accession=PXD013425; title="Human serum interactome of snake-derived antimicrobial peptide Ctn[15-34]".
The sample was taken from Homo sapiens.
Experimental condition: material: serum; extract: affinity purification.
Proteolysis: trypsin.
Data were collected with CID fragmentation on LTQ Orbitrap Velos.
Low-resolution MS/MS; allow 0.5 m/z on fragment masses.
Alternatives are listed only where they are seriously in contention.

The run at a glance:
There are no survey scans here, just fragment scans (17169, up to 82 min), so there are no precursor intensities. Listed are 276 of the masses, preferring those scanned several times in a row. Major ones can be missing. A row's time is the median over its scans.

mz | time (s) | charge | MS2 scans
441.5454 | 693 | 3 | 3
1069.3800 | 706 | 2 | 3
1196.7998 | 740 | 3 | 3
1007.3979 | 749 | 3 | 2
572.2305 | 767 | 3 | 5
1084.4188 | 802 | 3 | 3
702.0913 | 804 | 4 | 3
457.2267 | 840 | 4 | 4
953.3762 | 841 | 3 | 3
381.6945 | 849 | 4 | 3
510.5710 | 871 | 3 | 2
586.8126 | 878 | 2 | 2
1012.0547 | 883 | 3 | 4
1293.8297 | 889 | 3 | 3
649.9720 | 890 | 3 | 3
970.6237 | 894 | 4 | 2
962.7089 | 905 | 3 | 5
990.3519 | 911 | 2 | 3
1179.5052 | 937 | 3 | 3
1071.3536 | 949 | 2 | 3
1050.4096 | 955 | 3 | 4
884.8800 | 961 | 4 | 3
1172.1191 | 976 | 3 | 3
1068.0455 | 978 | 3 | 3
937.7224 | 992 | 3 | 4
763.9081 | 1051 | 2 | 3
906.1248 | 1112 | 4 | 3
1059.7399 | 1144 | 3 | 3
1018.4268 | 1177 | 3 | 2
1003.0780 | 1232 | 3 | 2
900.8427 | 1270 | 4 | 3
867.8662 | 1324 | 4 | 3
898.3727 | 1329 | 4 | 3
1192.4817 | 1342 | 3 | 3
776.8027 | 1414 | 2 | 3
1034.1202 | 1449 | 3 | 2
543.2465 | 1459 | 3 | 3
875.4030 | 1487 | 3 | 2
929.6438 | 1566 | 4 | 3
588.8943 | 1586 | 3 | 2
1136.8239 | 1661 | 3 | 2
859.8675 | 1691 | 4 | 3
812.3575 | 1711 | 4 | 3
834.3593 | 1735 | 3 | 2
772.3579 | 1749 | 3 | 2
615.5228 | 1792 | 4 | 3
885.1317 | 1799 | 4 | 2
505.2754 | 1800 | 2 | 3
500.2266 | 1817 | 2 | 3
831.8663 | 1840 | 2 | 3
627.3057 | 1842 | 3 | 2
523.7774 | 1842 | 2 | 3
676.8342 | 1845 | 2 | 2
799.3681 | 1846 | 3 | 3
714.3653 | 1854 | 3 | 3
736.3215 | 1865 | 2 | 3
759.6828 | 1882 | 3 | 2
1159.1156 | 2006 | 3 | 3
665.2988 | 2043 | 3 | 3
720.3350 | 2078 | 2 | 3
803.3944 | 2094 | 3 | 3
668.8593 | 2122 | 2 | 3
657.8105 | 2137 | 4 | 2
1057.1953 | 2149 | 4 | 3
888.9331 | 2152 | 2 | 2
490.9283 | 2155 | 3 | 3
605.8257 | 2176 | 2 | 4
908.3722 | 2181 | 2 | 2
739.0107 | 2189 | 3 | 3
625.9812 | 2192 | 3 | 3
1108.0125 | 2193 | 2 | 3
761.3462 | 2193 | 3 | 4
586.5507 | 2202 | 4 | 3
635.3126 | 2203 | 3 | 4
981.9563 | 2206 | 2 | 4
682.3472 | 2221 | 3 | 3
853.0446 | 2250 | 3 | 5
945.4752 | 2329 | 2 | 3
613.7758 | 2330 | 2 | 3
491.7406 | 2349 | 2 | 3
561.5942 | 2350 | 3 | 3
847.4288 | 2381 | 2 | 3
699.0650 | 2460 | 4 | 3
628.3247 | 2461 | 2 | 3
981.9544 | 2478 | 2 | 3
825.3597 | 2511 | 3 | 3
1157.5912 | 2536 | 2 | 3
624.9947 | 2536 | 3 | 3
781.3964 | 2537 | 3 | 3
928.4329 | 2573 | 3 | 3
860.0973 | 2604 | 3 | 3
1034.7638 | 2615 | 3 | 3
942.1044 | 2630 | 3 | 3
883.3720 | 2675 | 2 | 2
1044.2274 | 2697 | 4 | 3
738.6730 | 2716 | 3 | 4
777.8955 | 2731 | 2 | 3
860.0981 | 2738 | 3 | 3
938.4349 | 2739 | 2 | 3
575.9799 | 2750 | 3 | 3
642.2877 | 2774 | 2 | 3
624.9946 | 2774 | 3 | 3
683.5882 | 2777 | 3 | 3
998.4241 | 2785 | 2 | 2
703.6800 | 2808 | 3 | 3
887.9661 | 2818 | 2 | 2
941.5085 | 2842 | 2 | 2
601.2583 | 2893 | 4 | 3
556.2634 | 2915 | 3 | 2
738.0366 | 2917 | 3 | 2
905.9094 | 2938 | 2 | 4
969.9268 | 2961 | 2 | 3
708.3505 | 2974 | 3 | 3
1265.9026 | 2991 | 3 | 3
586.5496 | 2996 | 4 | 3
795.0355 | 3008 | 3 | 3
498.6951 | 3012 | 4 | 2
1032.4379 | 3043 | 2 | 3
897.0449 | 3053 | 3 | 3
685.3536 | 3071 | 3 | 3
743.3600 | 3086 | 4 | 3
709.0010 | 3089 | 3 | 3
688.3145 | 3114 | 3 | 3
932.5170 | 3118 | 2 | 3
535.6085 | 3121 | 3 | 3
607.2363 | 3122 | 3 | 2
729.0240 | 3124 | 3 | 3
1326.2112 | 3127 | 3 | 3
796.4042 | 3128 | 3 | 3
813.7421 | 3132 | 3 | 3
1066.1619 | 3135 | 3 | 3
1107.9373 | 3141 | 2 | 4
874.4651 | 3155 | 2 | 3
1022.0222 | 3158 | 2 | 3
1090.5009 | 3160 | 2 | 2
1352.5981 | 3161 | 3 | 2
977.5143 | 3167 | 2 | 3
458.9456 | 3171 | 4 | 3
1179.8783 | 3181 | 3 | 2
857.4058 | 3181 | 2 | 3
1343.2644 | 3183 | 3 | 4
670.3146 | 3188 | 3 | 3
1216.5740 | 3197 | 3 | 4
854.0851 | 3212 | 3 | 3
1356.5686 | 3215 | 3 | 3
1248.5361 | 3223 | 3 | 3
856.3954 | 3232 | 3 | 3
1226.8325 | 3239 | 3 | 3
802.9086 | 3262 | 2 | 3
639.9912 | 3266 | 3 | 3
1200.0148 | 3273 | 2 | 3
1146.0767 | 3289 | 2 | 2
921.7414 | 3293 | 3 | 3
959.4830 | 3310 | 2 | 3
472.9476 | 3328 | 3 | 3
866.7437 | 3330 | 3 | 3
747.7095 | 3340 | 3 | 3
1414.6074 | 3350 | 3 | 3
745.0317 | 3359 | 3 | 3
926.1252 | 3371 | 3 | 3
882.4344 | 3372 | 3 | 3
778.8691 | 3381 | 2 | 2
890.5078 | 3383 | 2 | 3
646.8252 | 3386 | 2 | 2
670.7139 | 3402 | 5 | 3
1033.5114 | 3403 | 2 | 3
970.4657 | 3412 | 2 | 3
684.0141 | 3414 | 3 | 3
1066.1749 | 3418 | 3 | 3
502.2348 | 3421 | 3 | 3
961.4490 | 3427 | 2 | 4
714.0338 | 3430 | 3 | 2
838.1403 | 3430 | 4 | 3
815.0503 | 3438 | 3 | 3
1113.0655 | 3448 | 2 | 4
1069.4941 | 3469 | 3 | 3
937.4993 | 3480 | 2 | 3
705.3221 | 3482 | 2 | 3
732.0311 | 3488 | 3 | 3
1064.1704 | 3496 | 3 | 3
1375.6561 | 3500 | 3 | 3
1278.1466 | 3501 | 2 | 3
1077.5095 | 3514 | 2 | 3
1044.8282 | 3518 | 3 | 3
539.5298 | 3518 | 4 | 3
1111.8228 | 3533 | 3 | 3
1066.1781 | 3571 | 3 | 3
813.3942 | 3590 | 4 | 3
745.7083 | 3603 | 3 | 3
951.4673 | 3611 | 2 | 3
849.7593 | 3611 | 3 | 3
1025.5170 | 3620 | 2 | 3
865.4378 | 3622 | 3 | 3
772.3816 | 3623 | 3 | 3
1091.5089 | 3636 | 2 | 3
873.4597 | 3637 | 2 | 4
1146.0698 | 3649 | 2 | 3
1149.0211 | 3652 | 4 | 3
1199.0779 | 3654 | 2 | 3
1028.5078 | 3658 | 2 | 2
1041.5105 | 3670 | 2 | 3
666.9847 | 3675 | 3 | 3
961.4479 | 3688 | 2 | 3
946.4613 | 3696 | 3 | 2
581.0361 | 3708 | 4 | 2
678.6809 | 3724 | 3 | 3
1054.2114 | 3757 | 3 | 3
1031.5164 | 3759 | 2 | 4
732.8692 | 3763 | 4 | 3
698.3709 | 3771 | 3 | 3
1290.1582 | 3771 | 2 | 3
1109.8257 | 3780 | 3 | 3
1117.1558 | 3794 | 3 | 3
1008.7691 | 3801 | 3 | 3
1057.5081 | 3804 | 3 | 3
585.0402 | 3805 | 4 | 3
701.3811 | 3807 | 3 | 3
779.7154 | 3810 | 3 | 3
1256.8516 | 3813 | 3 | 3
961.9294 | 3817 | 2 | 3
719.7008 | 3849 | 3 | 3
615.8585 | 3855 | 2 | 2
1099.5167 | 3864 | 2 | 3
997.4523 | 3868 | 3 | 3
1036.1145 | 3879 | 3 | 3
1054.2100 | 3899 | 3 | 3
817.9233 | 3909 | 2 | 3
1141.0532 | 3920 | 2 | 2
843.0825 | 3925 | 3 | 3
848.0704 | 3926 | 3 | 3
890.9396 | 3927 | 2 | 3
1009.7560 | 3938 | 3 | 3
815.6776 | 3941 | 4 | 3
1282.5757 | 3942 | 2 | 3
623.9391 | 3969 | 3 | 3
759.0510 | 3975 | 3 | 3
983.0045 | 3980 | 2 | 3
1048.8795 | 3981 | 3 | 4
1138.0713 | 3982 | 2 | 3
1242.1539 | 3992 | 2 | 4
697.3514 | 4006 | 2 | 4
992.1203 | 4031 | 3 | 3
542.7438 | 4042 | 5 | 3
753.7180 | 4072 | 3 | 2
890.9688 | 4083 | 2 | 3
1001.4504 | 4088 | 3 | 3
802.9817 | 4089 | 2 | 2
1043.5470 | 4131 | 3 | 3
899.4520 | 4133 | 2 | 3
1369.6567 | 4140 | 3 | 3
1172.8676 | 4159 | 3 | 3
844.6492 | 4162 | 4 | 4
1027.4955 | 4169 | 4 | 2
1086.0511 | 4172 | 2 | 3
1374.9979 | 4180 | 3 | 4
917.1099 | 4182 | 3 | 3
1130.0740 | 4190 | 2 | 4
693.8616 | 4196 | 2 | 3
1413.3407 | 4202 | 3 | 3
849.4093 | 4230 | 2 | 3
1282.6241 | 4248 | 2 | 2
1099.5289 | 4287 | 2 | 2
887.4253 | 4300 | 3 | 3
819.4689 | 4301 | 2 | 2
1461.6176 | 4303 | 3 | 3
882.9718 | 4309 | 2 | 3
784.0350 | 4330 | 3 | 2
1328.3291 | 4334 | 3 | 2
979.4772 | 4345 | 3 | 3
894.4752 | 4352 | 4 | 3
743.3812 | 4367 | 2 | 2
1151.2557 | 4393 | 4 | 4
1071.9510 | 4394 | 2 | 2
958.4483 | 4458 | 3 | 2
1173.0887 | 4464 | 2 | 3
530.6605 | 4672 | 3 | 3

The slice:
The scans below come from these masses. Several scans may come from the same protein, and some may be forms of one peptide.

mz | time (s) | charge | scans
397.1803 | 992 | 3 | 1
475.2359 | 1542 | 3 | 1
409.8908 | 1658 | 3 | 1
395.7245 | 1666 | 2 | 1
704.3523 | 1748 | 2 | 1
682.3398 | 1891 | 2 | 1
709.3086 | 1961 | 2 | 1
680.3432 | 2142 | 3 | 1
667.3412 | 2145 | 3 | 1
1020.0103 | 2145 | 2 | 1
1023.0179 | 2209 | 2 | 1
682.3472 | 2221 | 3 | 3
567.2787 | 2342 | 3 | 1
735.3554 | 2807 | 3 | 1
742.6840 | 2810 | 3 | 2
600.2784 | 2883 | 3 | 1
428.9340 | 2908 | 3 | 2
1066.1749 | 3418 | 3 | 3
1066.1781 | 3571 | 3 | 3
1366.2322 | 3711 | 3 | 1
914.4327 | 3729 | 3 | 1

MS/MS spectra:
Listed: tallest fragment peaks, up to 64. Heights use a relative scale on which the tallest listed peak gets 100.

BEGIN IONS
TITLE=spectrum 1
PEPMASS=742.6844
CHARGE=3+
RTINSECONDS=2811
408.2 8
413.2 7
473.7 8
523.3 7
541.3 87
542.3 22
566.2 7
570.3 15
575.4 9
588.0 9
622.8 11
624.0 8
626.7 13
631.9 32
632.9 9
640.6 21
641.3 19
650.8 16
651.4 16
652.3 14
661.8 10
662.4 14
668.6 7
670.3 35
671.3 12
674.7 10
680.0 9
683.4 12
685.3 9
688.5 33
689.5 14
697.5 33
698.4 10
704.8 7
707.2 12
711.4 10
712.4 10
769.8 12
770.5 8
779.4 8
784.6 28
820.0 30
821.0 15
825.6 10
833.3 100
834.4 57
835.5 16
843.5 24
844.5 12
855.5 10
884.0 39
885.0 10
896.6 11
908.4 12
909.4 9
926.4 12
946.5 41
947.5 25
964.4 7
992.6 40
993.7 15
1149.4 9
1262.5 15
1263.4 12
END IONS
Annotation: none
Sequence: not identified

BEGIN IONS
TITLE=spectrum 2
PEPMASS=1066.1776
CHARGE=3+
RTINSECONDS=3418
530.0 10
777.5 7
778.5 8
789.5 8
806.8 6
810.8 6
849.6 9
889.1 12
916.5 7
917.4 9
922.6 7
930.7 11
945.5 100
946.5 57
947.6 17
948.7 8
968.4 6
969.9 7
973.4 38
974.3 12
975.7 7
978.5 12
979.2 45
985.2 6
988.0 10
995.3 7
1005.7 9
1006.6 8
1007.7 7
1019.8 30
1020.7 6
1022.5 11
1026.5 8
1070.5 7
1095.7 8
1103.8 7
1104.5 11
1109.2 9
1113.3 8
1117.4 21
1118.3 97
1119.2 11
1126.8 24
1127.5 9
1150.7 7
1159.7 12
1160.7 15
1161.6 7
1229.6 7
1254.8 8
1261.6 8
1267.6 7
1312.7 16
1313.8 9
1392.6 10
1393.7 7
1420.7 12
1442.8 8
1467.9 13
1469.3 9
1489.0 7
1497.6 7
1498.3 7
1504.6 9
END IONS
Annotation: 530.0 = y10²⁺, 777.5 = y7, 889.1 = y17²⁺, 945.5 = y9, 946.5 = y9+i, 1019.8 = b19²⁺, 1113.3 = y21²⁺, 1126.8 = b21²⁺, 1127.5 = b11-NH3, 1159.7 = y11, 1229.6 = a12, 1254.8 = y12-H2O, 1392.6 = a13, 1420.7 = b13, 1504.6 = b14-NH3
Sequence: NFPPS[Formyl]QDASGDLYTTSSQLTLPATQC[Carbamidomethyl]LAGK
How sure: 0.15
Alternative assignments: NFPPSQDAS[Formyl]GDLYTTSSQLTLPATQC[Carbamidomethyl]LAGK - 0.10; [Formyl]-NFPPSQDASGDLYTTSSQLTLPATQC[Carbamidomethyl]LAGK - 0.10
Too few site-determining ions to place the modification firmly.
Source protein: Immunoglobulin heavy constant alpha 1 (IGHA1, P01876), if the peptide is right

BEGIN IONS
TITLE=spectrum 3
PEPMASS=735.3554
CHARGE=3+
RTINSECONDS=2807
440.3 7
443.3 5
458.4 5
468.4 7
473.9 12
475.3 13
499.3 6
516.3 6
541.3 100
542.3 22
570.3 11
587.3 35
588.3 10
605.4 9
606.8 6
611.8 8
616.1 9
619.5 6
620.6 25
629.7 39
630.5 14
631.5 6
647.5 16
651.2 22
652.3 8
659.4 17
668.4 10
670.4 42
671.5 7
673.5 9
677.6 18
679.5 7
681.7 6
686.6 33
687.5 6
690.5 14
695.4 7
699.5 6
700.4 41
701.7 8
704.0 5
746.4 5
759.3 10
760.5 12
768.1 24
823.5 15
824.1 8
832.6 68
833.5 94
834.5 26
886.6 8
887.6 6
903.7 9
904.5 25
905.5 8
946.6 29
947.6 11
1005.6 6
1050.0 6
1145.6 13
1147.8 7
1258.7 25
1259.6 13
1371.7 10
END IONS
Annotation: 473.9 = y8²⁺, 499.3 = b5-H2O, 541.3 = y5, 542.3 = y5+i, 570.3 = b6-H2O, 629.7 = b14²⁺, 651.2 = y12²⁺, 659.4 = b7, 670.4 = y6, 671.5 = y6+i, 677.6 = b15-H2O²⁺, 686.6 = b15²⁺, 701.7 = y13²⁺, 746.4 = b8, 768.1 = b16²⁺, 823.5 = b17-H2O²⁺, 832.6 = b17²⁺, 833.5 = y7, 834.5 = y7+i, 904.5 = b10, 905.5 = b10+i, 946.6 = y8, 947.6 = y8+i, 1145.6 = b13, 1258.7 = b14, 1259.6 = b14+i, 1371.7 = b15
Sequence: ELGC[Carbamidomethyl]GAASGTPSGILYEPPAEK
How sure: 0.90
Source protein: CD5 antigen-like (CD5L, O43866)

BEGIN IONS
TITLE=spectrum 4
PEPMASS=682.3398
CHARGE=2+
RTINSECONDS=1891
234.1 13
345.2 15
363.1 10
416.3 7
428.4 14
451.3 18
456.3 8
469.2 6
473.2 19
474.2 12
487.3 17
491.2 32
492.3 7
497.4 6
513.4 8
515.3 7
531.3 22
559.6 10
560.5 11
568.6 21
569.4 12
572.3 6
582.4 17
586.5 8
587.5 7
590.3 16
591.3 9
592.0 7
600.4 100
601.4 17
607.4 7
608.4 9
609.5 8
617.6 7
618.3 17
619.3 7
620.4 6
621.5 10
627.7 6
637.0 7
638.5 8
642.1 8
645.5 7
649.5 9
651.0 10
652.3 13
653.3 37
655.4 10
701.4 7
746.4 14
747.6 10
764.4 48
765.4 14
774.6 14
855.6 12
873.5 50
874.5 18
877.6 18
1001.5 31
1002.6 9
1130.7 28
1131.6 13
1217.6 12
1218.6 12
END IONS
Annotation: 234.1 = y2, 345.2 = y3-H2O, 363.1 = y3, 416.3 = b4, 469.2 = b5-H2O, 473.2 = y4-H2O, 487.3 = b5, 491.2 = y4, 492.3 = y4+i, 572.3 = y5-H2O, 582.4 = b6-H2O, 590.3 = y5, 600.4 = b6, 601.4 = b6+i, 746.4 = a8 or y7-H2O, 764.4 = y7, 765.4 = y7+i, 774.6 = b8, 855.6 = b9-H2O, 873.5 = b9, 874.5 = b9+i, 877.6 = y8, 1001.5 = b10, 1002.6 = b10+i, 1130.7 = b11, 1131.6 = b11+i, 1217.6 = b12, 1218.6 = b12+i
Sequence: TAKDALSSVQESQ
How sure: 0.99
Source protein: Apolipoprotein C-III (APOC3, P02656)

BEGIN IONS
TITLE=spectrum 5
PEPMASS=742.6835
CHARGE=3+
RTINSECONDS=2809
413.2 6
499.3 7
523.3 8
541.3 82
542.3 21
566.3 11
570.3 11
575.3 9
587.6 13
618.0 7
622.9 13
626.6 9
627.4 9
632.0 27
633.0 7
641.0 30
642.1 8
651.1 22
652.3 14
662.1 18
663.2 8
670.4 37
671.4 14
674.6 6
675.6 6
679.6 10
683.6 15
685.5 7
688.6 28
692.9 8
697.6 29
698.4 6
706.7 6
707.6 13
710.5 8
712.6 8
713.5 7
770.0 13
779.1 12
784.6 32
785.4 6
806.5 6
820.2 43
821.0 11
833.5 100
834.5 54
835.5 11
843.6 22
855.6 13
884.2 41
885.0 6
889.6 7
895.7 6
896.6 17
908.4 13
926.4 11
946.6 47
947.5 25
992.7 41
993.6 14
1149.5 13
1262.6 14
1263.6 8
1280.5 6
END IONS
Annotation: none
Sequence: unknown

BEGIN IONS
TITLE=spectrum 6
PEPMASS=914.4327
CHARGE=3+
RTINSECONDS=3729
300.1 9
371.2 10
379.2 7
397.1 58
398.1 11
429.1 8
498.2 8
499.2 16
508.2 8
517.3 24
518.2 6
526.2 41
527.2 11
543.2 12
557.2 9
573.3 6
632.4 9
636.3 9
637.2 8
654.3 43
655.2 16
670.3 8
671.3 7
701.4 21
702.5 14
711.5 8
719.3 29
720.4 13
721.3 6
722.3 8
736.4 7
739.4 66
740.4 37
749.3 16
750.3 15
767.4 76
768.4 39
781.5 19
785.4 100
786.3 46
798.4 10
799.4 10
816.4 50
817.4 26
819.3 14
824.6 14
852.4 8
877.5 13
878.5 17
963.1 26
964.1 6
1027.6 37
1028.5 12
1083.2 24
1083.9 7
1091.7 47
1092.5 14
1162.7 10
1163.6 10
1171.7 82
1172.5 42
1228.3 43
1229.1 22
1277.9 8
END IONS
Annotation: 670.3 = b6-NH3, 711.5 = y12²⁺, 719.3 = y6-NH3, 720.4 = y6-NH3+i, 736.4 = y6, 781.5 = y19³⁺, 798.4 = b7-H2O, 816.4 = b7, 819.3 = y20³⁺, 824.6 = y14²⁺, 852.4 = y21³⁺, 963.1 = y16²⁺, 1027.6 = y17²⁺, 1091.7 = y18²⁺, 1162.7 = y19-H2O²⁺, 1171.7 = y19²⁺, 1228.3 = y20²⁺, 1277.9 = y21²⁺
Sequence: VSVLC[Carbamidomethyl]QENYLIQEGEEITC[Carbamidomethyl]KDGR selected as M+1
How sure: 0.50
Alternative assignments: VSVLC[Carbamidomethyl]Q[Deamidated]ENYLIQEGEEITC[Carbamidomethyl]KDGR - 0.15; VSVLC[Carbamidomethyl]QENYLIQ[Deamidated]EGEEITC[Carbamidomethyl]KDGR - 0.05
Source protein: Complement factor H (CFH, P08603), if the peptide is right

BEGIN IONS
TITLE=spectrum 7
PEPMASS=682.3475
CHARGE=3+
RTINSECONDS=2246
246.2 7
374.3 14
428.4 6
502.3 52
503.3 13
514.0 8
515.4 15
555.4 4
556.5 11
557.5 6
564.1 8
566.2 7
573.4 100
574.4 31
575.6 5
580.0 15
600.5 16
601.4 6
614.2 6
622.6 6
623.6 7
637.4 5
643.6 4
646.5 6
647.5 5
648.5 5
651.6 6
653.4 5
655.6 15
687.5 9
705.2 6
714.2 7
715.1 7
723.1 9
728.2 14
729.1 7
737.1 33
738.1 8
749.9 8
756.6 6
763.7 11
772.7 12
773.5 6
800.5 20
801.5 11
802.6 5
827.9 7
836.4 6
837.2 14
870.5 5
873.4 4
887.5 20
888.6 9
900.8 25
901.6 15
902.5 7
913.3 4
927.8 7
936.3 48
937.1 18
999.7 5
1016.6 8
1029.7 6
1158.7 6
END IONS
Annotation: 246.2 = y2, 374.3 = y3, 502.3 = y4, 503.3 = y4+i, 515.4 = b10²⁺, 555.4 = y5-H2O, 573.4 = y5, 574.4 = y5+i, 580.0 = b11²⁺, 600.5 = b6, 601.4 = b6+i, 622.6 = y11²⁺, 623.6 = b12²⁺, 687.5 = b13²⁺, 728.2 = b14-H2O²⁺, 737.1 = b14²⁺, 763.7 = b15-H2O²⁺, 772.7 = b15²⁺, 800.5 = y7, 801.5 = y7+i, 836.4 = b16²⁺, 870.5 = y8-NH3, 887.5 = y8, 888.6 = y8+i, 900.8 = b17²⁺, 936.3 = b18²⁺, 1016.6 = y9, 1029.7 = b10, 1158.7 = b11
Sequence: TAKDALS[Formyl]SVQESQVAQQAR
How sure: 0.55
Alternative assignments: TAKDALSS[Formyl]VQESQVAQQAR - 0.30
Too few site-determining ions to place the modification firmly.
Source protein: Apolipoprotein C-III (APOC3, P02656)

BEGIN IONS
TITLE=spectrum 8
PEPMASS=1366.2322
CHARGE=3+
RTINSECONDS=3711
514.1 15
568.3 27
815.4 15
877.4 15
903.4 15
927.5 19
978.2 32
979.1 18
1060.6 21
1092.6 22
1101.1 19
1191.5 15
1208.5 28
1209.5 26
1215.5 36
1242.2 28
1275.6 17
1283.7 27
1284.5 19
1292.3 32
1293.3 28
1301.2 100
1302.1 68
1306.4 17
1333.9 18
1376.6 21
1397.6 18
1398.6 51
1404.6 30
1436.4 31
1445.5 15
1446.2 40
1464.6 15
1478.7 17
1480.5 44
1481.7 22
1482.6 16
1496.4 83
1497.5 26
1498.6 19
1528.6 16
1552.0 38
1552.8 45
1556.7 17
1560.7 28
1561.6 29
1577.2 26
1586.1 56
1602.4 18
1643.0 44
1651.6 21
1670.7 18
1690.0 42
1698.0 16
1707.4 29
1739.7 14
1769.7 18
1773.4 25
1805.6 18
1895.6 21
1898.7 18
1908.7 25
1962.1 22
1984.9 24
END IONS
Annotation: 877.4 = y6, 978.2 = y7, 979.1 = y7+i, 1208.5 = y9, 1209.5 = y9+i, 1215.5 = y20²⁺, 1301.2 = y22²⁺, 1397.6 = b12, 1445.5 = b26²⁺, 1496.4 = b13, 1497.5 = b13+i, 1528.6 = y26²⁺, 1586.1 = y27²⁺, 1651.6 = b15-NH3, 1769.7 = b16, 1962.1 = b34²⁺, 1984.9 = b18
Sequence: C[Pyro-carbamidomethyl]DPTEVELDNQIVTATQSNIC[Carbamidomethyl]DEDSATETC[Carbamidomethyl]YTYDR
How sure: 0.35
Source protein: Immunoglobulin J chain (JCHAIN, P01591), if the peptide is right

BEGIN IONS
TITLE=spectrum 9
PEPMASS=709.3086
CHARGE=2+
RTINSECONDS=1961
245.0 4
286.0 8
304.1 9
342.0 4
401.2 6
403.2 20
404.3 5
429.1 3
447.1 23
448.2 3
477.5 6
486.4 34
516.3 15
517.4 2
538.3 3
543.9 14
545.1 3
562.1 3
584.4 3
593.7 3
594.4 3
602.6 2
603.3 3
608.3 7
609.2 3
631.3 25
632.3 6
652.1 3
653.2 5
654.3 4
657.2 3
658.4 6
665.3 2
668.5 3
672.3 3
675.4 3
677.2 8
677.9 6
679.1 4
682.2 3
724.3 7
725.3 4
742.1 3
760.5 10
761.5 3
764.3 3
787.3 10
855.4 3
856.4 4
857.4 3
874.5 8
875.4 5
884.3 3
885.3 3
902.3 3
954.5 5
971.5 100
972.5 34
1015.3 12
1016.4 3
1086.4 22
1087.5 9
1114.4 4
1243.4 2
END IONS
Annotation: 304.1 = a3 or y2, 403.2 = y3, 404.3 = y3+i, 429.1 = b4-H2O, 447.1 = b4, 448.2 = b4+i, 486.4 = y8²⁺, 516.3 = y4, 517.4 = y4+i, 543.9 = y9²⁺, 608.3 = y10²⁺, 631.3 = y5, 632.3 = y5+i, 760.5 = y6, 761.5 = y6+i, 787.3 = b7, 856.4 = y7-H2O, 874.5 = y7, 875.4 = y7+i, 884.3 = b8-H2O, 902.3 = b8, 954.5 = y8-NH3, 971.5 = y8, 972.5 = y8+i, 1015.3 = b9, 1016.4 = b9+i, 1086.4 = y9, 1087.5 = y9+i, 1114.4 = b10, 1243.4 = b11
Sequence: [Formyl]-SSEDPNEDIVER
How sure: 0.50
Alternative assignments: S[Formyl]SEDPNEDIVER - 0.20; SS[Formyl]EDPNEDIVER - 0.20
Too few site-determining ions to place the modification firmly.
Source protein: Immunoglobulin J chain (JCHAIN, P01591)

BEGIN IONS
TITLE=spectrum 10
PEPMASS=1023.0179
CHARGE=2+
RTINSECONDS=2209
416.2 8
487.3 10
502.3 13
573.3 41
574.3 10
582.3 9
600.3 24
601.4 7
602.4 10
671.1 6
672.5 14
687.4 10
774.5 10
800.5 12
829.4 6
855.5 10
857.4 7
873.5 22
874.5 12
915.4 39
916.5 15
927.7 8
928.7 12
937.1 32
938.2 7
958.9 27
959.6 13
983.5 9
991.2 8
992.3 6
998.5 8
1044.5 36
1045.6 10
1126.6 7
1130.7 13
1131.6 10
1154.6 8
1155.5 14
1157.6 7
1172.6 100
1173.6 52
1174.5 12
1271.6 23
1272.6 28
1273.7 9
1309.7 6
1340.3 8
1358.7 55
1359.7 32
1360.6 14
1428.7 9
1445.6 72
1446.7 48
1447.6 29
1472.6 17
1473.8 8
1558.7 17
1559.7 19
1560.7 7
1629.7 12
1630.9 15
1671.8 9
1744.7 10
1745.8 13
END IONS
Relative to scan 4, the neutral mass is about 681.36 Da heavier. The peaks in common include scan 4's b4, b5, b6, b8, b9 and b11. Shifted by that mass: that scan's y2 to 915.4 (y8 here), y3 to 1044.5 (y9 here), y4 to 1172.6 (y10 here), y5 to 1271.6 (y11 here), y7 to 1445.6 (y13 here).
Annotation: 416.2 = b4, 487.3 = b5, 502.3 = y4, 573.3 = y5, 574.3 = y5+i, 582.3 = b6-H2O, 600.3 = b6, 601.4 = b6+i, 672.5 = y6, 687.4 = b7, 774.5 = b8, 800.5 = y7, 855.5 = b9-H2O, 873.5 = b9, 874.5 = b9+i, 915.4 = y8, 916.5 = y8+i, 937.1 = y17²⁺, 983.5 = b10-H2O, 1044.5 = y9, 1045.6 = y9+i, 1130.7 = b11, 1131.6 = b11+i, 1154.6 = y10-H2O, 1155.5 = y10-NH3, 1172.6 = y10, 1173.6 = y10+i, 1271.6 = y11, 1358.7 = y12, 1359.7 = y12+i, 1428.7 = y13-NH3, 1445.6 = y13, 1446.7 = y13+i, 1472.6 = b14, 1473.8 = b14+i, 1558.7 = y14, 1559.7 = y14+i, 1629.7 = y15, 1630.9 = y15+i, 1671.8 = b16, 1744.7 = y16, 1745.8 = y16+i
Sequence: TAKDALSSVQES[Formyl]QVAQQAR
How sure: 0.90
Source protein: Apolipoprotein C-III (APOC3, P02656)

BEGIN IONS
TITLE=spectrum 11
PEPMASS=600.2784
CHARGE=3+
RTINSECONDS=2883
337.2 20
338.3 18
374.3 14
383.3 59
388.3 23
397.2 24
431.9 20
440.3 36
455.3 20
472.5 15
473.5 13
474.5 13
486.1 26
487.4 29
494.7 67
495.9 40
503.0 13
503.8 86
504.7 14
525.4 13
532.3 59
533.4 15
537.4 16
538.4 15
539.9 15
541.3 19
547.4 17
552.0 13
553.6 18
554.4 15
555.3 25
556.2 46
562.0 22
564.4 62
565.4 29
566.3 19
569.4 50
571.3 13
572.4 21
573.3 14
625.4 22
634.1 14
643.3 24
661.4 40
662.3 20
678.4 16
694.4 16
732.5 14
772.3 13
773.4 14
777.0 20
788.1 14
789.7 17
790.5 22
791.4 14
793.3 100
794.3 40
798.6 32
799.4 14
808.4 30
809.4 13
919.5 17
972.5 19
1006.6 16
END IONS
Annotation: 388.3 = y4, 397.2 = b7²⁺, 431.9 = b8-H2O²⁺, 503.8 = y10²⁺, 532.3 = y6, 533.4 = y6+i, 661.4 = y7, 662.3 = y7+i, 694.4 = b6, 793.3 = b7, 794.3 = b7+i, 798.6 = b15²⁺, 808.4 = y8, 809.4 = y8+i, 919.5 = y9, 1006.6 = y10
Sequence: DSGRDYVSQ[Ammonia-loss]FEGSALGK
How sure: 0.70
Source protein: Apolipoprotein A-I (APOA1, P02647), if the peptide is right

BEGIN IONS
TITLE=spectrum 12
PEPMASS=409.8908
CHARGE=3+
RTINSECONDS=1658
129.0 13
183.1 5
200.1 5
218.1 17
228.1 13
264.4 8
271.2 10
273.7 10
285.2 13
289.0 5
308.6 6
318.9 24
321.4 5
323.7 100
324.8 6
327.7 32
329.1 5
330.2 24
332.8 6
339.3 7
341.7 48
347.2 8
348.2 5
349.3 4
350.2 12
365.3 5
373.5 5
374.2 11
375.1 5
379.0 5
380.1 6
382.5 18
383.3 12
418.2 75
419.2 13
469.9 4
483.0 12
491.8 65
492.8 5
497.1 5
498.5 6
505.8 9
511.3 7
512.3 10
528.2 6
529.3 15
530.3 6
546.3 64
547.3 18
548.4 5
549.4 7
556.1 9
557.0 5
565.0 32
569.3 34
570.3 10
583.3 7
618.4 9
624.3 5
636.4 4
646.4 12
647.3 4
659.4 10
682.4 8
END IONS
Annotation: 218.1 = y2, 228.1 = b2, 273.7 = y5²⁺, 285.2 = b5²⁺, 329.1 = y3-H2O, 330.2 = y6²⁺ or y3-NH3, 341.7 = b6²⁺, 347.2 = y3, 418.2 = y4, 419.2 = y4+i, 491.8 = y9-H2O²⁺, 505.8 = b9²⁺, 529.3 = y5-NH3, 530.3 = y5-NH3+i, 546.3 = y5, 547.3 = y5+i, 565.0 = y10²⁺, 569.3 = b5, 570.3 = b5+i, 659.4 = y6, 682.4 = b6
Sequence: VKS[Formyl]PELQAEAK
How sure: 0.85
Source protein: Apolipoprotein A-II (APOA2, P02652)

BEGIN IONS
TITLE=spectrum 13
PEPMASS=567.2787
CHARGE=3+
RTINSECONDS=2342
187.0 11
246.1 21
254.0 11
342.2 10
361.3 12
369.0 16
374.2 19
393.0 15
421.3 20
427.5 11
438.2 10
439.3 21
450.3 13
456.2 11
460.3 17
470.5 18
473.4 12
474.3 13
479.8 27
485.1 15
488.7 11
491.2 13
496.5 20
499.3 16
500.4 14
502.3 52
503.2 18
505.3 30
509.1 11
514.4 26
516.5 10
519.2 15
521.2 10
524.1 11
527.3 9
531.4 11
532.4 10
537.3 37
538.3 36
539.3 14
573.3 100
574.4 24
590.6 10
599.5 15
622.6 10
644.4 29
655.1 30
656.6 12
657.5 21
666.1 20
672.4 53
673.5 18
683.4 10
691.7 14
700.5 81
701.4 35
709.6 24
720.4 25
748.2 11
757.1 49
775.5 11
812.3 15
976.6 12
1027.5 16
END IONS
Annotation: 187.0 = b2, 246.1 = y2, 374.2 = y3, 456.2 = b5-H2O, 502.3 = y4, 503.2 = y4+i, 573.3 = y5 or b6, 655.1 = b13-H2O²⁺, 657.5 = y12²⁺, 672.4 = y6, 673.5 = y6+i, 700.5 = y13²⁺, 757.1 = y14²⁺, 812.3 = b8-H2O
Sequence: DALSSVQESQ[Ammonia-loss]VAQQAR
How sure: 0.65
Source protein: Apolipoprotein C-III (APOC3, P02656), if the peptide is right

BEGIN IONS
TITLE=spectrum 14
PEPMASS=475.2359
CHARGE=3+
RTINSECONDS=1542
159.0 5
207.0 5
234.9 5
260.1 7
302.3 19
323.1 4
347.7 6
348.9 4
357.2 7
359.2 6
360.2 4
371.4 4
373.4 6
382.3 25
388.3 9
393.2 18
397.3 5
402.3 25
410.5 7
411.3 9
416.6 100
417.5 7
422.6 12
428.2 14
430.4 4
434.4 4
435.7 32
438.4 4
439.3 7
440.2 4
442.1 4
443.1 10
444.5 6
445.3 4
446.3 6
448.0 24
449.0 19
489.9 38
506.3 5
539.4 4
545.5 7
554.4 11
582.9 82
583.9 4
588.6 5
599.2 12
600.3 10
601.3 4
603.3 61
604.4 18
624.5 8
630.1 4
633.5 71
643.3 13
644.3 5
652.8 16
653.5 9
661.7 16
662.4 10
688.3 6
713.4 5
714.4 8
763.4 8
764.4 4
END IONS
Annotation: 159.0 = b2, 260.1 = b3, 302.3 = y5²⁺, 382.3 = y6²⁺, 393.2 = y3, 402.3 = b8-H2O²⁺, 411.3 = b8²⁺, 422.6 = y11³⁺, 428.2 = b5-H2O, 489.9 = y8²⁺, 506.3 = y4, 554.4 = y9²⁺, 582.9 = y10²⁺, 603.3 = y5, 604.4 = y5+i, 624.5 = y11-H2O²⁺, 633.5 = y11²⁺, 643.3 = b7-H2O, 644.3 = b7-H2O+i, 763.4 = y6, 764.4 = y6+i
Sequence: TGTGESKC[Carbamidomethyl]PLM[Oxidation]VK
How sure: 0.99
Source protein: Transthyretin (TTR, P02766)

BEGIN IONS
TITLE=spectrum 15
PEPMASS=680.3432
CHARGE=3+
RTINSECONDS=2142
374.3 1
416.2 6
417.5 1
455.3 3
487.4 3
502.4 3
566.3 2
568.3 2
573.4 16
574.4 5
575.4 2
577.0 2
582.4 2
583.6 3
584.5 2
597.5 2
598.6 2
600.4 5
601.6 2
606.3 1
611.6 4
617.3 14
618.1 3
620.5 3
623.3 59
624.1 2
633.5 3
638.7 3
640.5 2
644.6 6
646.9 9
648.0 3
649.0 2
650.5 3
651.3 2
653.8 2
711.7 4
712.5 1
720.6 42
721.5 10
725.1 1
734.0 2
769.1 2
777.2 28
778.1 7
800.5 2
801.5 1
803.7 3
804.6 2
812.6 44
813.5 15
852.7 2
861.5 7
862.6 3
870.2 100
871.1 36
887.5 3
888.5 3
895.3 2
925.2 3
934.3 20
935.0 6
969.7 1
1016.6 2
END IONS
Annotation: none
Sequence: no reliable match

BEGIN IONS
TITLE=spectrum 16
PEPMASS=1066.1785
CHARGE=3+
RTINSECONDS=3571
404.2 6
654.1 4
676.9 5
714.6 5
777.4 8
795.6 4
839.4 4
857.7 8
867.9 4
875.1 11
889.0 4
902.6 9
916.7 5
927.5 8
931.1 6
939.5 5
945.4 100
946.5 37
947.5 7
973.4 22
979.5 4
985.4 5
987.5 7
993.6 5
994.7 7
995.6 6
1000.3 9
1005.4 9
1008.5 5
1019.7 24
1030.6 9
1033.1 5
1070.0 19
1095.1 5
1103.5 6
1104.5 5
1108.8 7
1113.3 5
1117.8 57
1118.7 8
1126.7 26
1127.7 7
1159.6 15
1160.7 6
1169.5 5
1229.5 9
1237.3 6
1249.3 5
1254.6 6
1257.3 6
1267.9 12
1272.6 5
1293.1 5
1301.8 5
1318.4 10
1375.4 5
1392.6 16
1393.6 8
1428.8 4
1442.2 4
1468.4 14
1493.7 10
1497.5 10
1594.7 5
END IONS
Annotation: none
Sequence: no confident match

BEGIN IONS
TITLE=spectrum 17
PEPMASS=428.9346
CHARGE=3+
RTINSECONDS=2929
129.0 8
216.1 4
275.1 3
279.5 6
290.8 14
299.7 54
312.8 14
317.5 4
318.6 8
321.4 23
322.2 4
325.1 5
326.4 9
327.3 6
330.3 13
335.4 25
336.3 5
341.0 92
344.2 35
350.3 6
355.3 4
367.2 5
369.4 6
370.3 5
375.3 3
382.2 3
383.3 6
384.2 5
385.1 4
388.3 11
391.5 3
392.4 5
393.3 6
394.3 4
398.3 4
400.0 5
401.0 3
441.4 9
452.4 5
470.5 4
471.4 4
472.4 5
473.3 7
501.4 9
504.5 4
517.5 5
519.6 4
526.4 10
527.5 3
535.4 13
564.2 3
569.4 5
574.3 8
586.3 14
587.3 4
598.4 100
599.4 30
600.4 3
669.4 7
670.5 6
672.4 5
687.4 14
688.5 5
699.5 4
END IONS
Annotation: 216.1 = b2, 275.1 = y2, 299.7 = y5²⁺, 335.4 = b6-H2O²⁺, 344.2 = b6²⁺, 350.3 = y6²⁺, 388.3 = y3, 473.3 = b4, 501.4 = y4, 526.4 = y9-H2O²⁺, 535.4 = y9²⁺, 586.3 = b5, 587.3 = b5+i, 598.4 = y5, 687.4 = b6, 688.5 = b6+i, 699.5 = y6
Sequence: SKEQLTPLIKK
How sure: 0.99
Source protein: Apolipoprotein A-II (APOA2, P02652)

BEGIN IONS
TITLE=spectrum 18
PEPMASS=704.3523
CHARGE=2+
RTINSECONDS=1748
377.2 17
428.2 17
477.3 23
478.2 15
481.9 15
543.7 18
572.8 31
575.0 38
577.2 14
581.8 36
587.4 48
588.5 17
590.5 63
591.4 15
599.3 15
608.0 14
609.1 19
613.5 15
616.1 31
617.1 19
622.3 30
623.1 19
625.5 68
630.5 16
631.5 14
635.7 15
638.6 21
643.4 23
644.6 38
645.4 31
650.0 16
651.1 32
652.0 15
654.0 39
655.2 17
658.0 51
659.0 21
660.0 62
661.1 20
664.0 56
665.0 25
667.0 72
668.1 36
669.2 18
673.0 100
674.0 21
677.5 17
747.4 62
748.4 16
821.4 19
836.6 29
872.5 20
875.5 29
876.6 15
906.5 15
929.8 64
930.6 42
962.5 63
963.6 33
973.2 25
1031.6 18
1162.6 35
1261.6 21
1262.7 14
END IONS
Against scan 14, this peptide measures about 16.00 Da lighter. Shifted by that mass, divided by the ion's charge: scan 14's y3 to 377.2, y5 to 587.4, y6 to 747.4, y8²⁺ to 481.9, y10²⁺ to 575.0.
Annotation: 377.2 = y3, 428.2 = b5-H2O, 481.9 = y8²⁺, 575.0 = y10²⁺, 581.8 = b11²⁺, 587.4 = y5, 588.5 = y5+i, 625.5 = y11²⁺, 654.0 = y12²⁺, 747.4 = y6, 748.4 = y6+i, 821.4 = b8, 875.5 = y7, 876.6 = y7+i, 962.5 = y8, 963.6 = y8+i, 1031.6 = b10, 1162.6 = b11, 1261.6 = b12, 1262.7 = b12+i
Sequence: TGTGESKC[Carbamidomethyl]PLMVK
How sure: 0.99
Source protein: Transthyretin (TTR, P02766)

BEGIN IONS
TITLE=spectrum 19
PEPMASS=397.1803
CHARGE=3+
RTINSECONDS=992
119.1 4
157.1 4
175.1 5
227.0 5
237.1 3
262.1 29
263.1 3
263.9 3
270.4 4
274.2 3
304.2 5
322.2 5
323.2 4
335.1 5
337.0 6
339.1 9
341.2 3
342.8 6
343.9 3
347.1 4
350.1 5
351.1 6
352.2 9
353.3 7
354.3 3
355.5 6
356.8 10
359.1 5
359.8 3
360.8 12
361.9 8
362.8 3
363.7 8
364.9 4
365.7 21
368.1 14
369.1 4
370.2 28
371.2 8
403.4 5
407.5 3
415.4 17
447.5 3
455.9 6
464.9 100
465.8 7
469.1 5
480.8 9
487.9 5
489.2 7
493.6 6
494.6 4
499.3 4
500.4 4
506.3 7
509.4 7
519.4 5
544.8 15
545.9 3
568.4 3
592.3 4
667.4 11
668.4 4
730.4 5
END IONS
Annotation: 175.1 = y1, 262.1 = y2 or b2, 356.8 = y6-H2O²⁺, 363.7 = y9³⁺, 365.7 = y6²⁺, 415.4 = y7²⁺, 464.9 = y8²⁺ or b8²⁺, 506.3 = y4, 544.8 = y9²⁺, 730.4 = y6
Sequence: TC[Carbamidomethyl]VVSHEDSR
How sure: 0.99
Source protein: Immunoglobulin delta heavy chain (P0DOX3) (or a close relative)

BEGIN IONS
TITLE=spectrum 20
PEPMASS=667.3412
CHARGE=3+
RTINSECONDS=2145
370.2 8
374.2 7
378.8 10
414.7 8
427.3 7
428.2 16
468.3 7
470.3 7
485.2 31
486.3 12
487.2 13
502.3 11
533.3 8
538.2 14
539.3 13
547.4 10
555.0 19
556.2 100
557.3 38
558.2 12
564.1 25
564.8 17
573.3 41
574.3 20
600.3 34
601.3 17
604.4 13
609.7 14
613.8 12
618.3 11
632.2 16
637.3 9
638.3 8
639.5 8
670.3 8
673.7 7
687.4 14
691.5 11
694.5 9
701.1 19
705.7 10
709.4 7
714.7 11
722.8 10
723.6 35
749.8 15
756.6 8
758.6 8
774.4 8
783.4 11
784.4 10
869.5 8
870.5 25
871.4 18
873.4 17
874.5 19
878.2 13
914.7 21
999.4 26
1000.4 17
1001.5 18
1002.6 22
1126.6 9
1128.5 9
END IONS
Against scan 10, the neutral mass is about 45.02 Da lighter. Shared peaks include that scan's b5, b6, b7, b8 and b9. Moved by the same mass, divided by the ion's charge: scan 10's y8 to 870.5, y9 to 999.4, y17²⁺ to 914.7.
Annotation: 374.2 = y3, 428.2 = b9-H2O²⁺, 468.3 = y4-NH3, 470.3 = b5-NH3, 485.2 = y4, 486.3 = y4+i, 487.2 = b5, 538.2 = y5-H2O, 556.2 = y5, 557.3 = y5+i, 600.3 = b6, 601.3 = b6+i, 613.8 = y11²⁺, 637.3 = y6-H2O, 670.3 = b7-NH3, 687.4 = b7, 701.1 = y13²⁺, 722.8 = b14²⁺, 758.6 = b15²⁺, 774.4 = b8, 783.4 = y7, 870.5 = y8, 873.4 = b9, 878.2 = b17²⁺, 914.7 = y17²⁺, 999.4 = y9, 1000.4 = y9+i, 1001.5 = b10
Sequence: TAKDALSSVQESQVAQ[Ammonia-loss]QAR
How sure: 0.60
Alternative assignments: TAKDALSSVQESQVAQQ[Ammonia-loss]AR - 0.10
Too few site-determining ions to place the modification firmly.
Source protein: Apolipoprotein C-III (APOC3, P02656), if the peptide is right

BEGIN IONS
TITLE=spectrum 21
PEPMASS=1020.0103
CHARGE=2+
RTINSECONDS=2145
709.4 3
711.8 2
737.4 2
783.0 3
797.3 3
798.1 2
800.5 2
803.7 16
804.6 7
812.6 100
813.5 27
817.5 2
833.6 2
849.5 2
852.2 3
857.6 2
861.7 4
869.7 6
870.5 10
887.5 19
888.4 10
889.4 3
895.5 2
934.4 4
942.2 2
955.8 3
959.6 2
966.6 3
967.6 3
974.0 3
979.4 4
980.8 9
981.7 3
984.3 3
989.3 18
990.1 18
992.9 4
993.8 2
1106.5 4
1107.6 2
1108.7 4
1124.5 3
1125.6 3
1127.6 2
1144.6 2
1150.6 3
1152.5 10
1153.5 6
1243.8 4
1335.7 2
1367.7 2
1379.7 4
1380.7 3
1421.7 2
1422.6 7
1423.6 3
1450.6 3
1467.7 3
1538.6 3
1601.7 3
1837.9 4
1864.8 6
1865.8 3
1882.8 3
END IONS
Annotation: 709.4 = b7, 800.5 = y7, 887.5 = y8, 888.4 = y8+i, 895.5 = b9, 1124.5 = a11, 1127.6 = y10-NH3, 1144.6 = y10, 1152.5 = b11, 1153.5 = b11+i, 1243.8 = y11, 1367.7 = b13, 1601.7 = y15, 1864.8 = b18, 1865.8 = b18+i
Sequence: TAKDALSSVQESQVAQQAR with a sodium ion in place of a proton (+21.982 Da); the site is not settled
How sure: 0.90
Source protein: Apolipoprotein C-III (APOC3, P02656)

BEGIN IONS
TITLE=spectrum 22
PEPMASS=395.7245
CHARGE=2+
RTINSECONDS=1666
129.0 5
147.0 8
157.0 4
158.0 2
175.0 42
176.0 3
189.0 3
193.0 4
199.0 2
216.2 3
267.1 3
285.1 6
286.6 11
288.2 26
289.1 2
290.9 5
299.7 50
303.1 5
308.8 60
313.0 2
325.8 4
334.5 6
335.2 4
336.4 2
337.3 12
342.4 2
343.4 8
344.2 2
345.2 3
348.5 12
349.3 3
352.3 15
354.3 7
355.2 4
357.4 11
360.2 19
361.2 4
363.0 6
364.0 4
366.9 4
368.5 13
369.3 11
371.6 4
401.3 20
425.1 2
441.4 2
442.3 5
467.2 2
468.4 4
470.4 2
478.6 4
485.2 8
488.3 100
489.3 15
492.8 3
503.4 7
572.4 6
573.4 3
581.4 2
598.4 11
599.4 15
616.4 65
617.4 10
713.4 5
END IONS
Annotation: 147.0 = a2, 175.0 = b2 or y1, 285.1 = b3-H2O, 288.2 = y2, 299.7 = y5-H2O²⁺, 303.1 = b3, 308.8 = y5²⁺, 352.3 = y6²⁺, 470.4 = y4-H2O, 485.2 = b5-H2O, 488.3 = y4, 489.3 = y4+i, 503.4 = b5, 598.4 = y5-H2O or b6-H2O, 599.4 = y5-NH3 or b6-NH3, 616.4 = y5, 617.4 = y5+i
Sequence: SSQISLR
How sure: 0.95
Source protein: Zinc finger protein 501 (ZNF501, Q96CX3)

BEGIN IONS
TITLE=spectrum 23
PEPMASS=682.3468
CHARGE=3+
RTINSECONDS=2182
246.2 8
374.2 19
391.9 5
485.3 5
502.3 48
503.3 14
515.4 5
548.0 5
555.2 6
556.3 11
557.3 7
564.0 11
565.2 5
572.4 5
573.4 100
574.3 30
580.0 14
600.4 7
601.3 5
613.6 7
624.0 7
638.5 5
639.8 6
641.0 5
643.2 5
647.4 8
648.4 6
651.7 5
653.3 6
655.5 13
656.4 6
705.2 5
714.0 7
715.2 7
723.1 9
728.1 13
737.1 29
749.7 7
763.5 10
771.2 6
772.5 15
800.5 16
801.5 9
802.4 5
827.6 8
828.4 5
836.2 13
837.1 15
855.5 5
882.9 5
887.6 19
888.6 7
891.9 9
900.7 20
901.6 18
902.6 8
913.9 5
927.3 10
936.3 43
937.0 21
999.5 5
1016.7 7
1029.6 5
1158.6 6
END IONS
The same neutral mass as scan 10, in a different charge state and at about the same time. A modification may sit on another residue here, which would move the fragments between the two sites. Shared peaks include scan 10's b6, y4, y5 and y7.
Annotation: 246.2 = y2, 374.2 = y3, 485.3 = y4-NH3, 502.3 = y4, 503.3 = y4+i, 515.4 = b10²⁺, 556.3 = y5-NH3, 564.0 = y10-H2O²⁺, 572.4 = a6, 573.4 = y5, 574.3 = y5+i, 580.0 = b11²⁺, 600.4 = b6, 655.5 = y6-NH3, 656.4 = y6-NH3+i, 728.1 = b14-H2O²⁺, 737.1 = b14²⁺, 763.5 = b15-H2O²⁺, 772.5 = b15²⁺, 800.5 = y7, 801.5 = y7+i, 827.6 = b16-H2O²⁺, 887.6 = y8, 888.6 = y8+i, 900.7 = b17²⁺, 936.3 = b18²⁺, 999.5 = y9-NH3, 1016.7 = y9, 1029.6 = b10, 1158.6 = b11
Sequence: TAKDALS[Formyl]SVQESQVAQQAR
How sure: 0.65
Alternative assignments: TAKDALSS[Formyl]VQESQVAQQAR - 0.20
Too few site-determining ions to place the modification firmly.
Source protein: Apolipoprotein C-III (APOC3, P02656)

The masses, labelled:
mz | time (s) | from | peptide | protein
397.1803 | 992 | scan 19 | TC[Carbamidomethyl]VVSHEDSR | Immunoglobulin delta heavy chain (P0DOX3) (or a close relative)
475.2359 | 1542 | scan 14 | TGTGESKC[Carbamidomethyl]PLM[Oxidation]VK | TTR
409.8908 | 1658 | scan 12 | VKS[Formyl]PELQAEAK | APOA2
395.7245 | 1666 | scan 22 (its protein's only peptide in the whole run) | SSQISLR | ZNF501 (rests on one peptide)
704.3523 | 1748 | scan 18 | TGTGESKC[Carbamidomethyl]PLMVK | TTR
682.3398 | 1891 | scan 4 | TAKDALSSVQESQ | APOC3
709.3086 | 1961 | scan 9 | [Formyl]-SSEDPNEDIVER (site uncertain) | JCHAIN
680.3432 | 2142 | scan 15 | unknown | -
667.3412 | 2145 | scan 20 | TAKDALSSVQESQVAQ[Ammonia-loss]QAR (uncertain) | APOC3, if the peptide is right
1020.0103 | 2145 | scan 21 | TAKDALSSVQESQVAQQAR with a sodium ion in place of a proton (+21.982 Da); the site is not settled | APOC3
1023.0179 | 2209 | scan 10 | TAKDALSSVQES[Formyl]QVAQQAR | APOC3
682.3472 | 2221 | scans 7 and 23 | TAKDALS[Formyl]SVQESQVAQQAR (site uncertain) | APOC3
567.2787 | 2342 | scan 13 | DALSSVQESQ[Ammonia-loss]VAQQAR (uncertain) | APOC3, if the peptide is right
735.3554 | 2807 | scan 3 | ELGC[Carbamidomethyl]GAASGTPSGILYEPPAEK | CD5L
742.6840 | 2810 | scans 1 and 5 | unknown | -
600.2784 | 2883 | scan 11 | DSGRDYVSQ[Ammonia-loss]FEGSALGK (uncertain) | APOA1, if the peptide is right
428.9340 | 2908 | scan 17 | SKEQLTPLIKK | APOA2
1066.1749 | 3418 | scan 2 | NFPPS[Formyl]QDASGDLYTTSSQLTLPATQC[Carbamidomethyl]LAGK (only a guess) | IGHA1, if the peptide is right
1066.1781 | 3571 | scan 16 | unknown | -
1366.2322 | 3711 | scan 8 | C[Pyro-carbamidomethyl]DPTEVELDNQIVTATQSNIC[Carbamidomethyl]DEDSATETC[Carbamidomethyl]YTYDR (only a guess) | JCHAIN, if the peptide is right
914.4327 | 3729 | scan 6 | VSVLC[Carbamidomethyl]QENYLIQEGEEITC[Carbamidomethyl]KDGR selected as M+1 (uncertain) | CFH, if the peptide is right

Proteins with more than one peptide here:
- Scans 4, 7, 10, 21 and 23: 2 peptides of Apolipoprotein C-III (APOC3, P02656). These scans cover residues 42-60 of its 99 residues. Scans 13 and 20 may belong here too.
- Scans 12 and 17: 2 peptides of Apolipoprotein A-II (APOA2, P02652). These scans cover residues 52-62 and 68-78 of its 100 residues.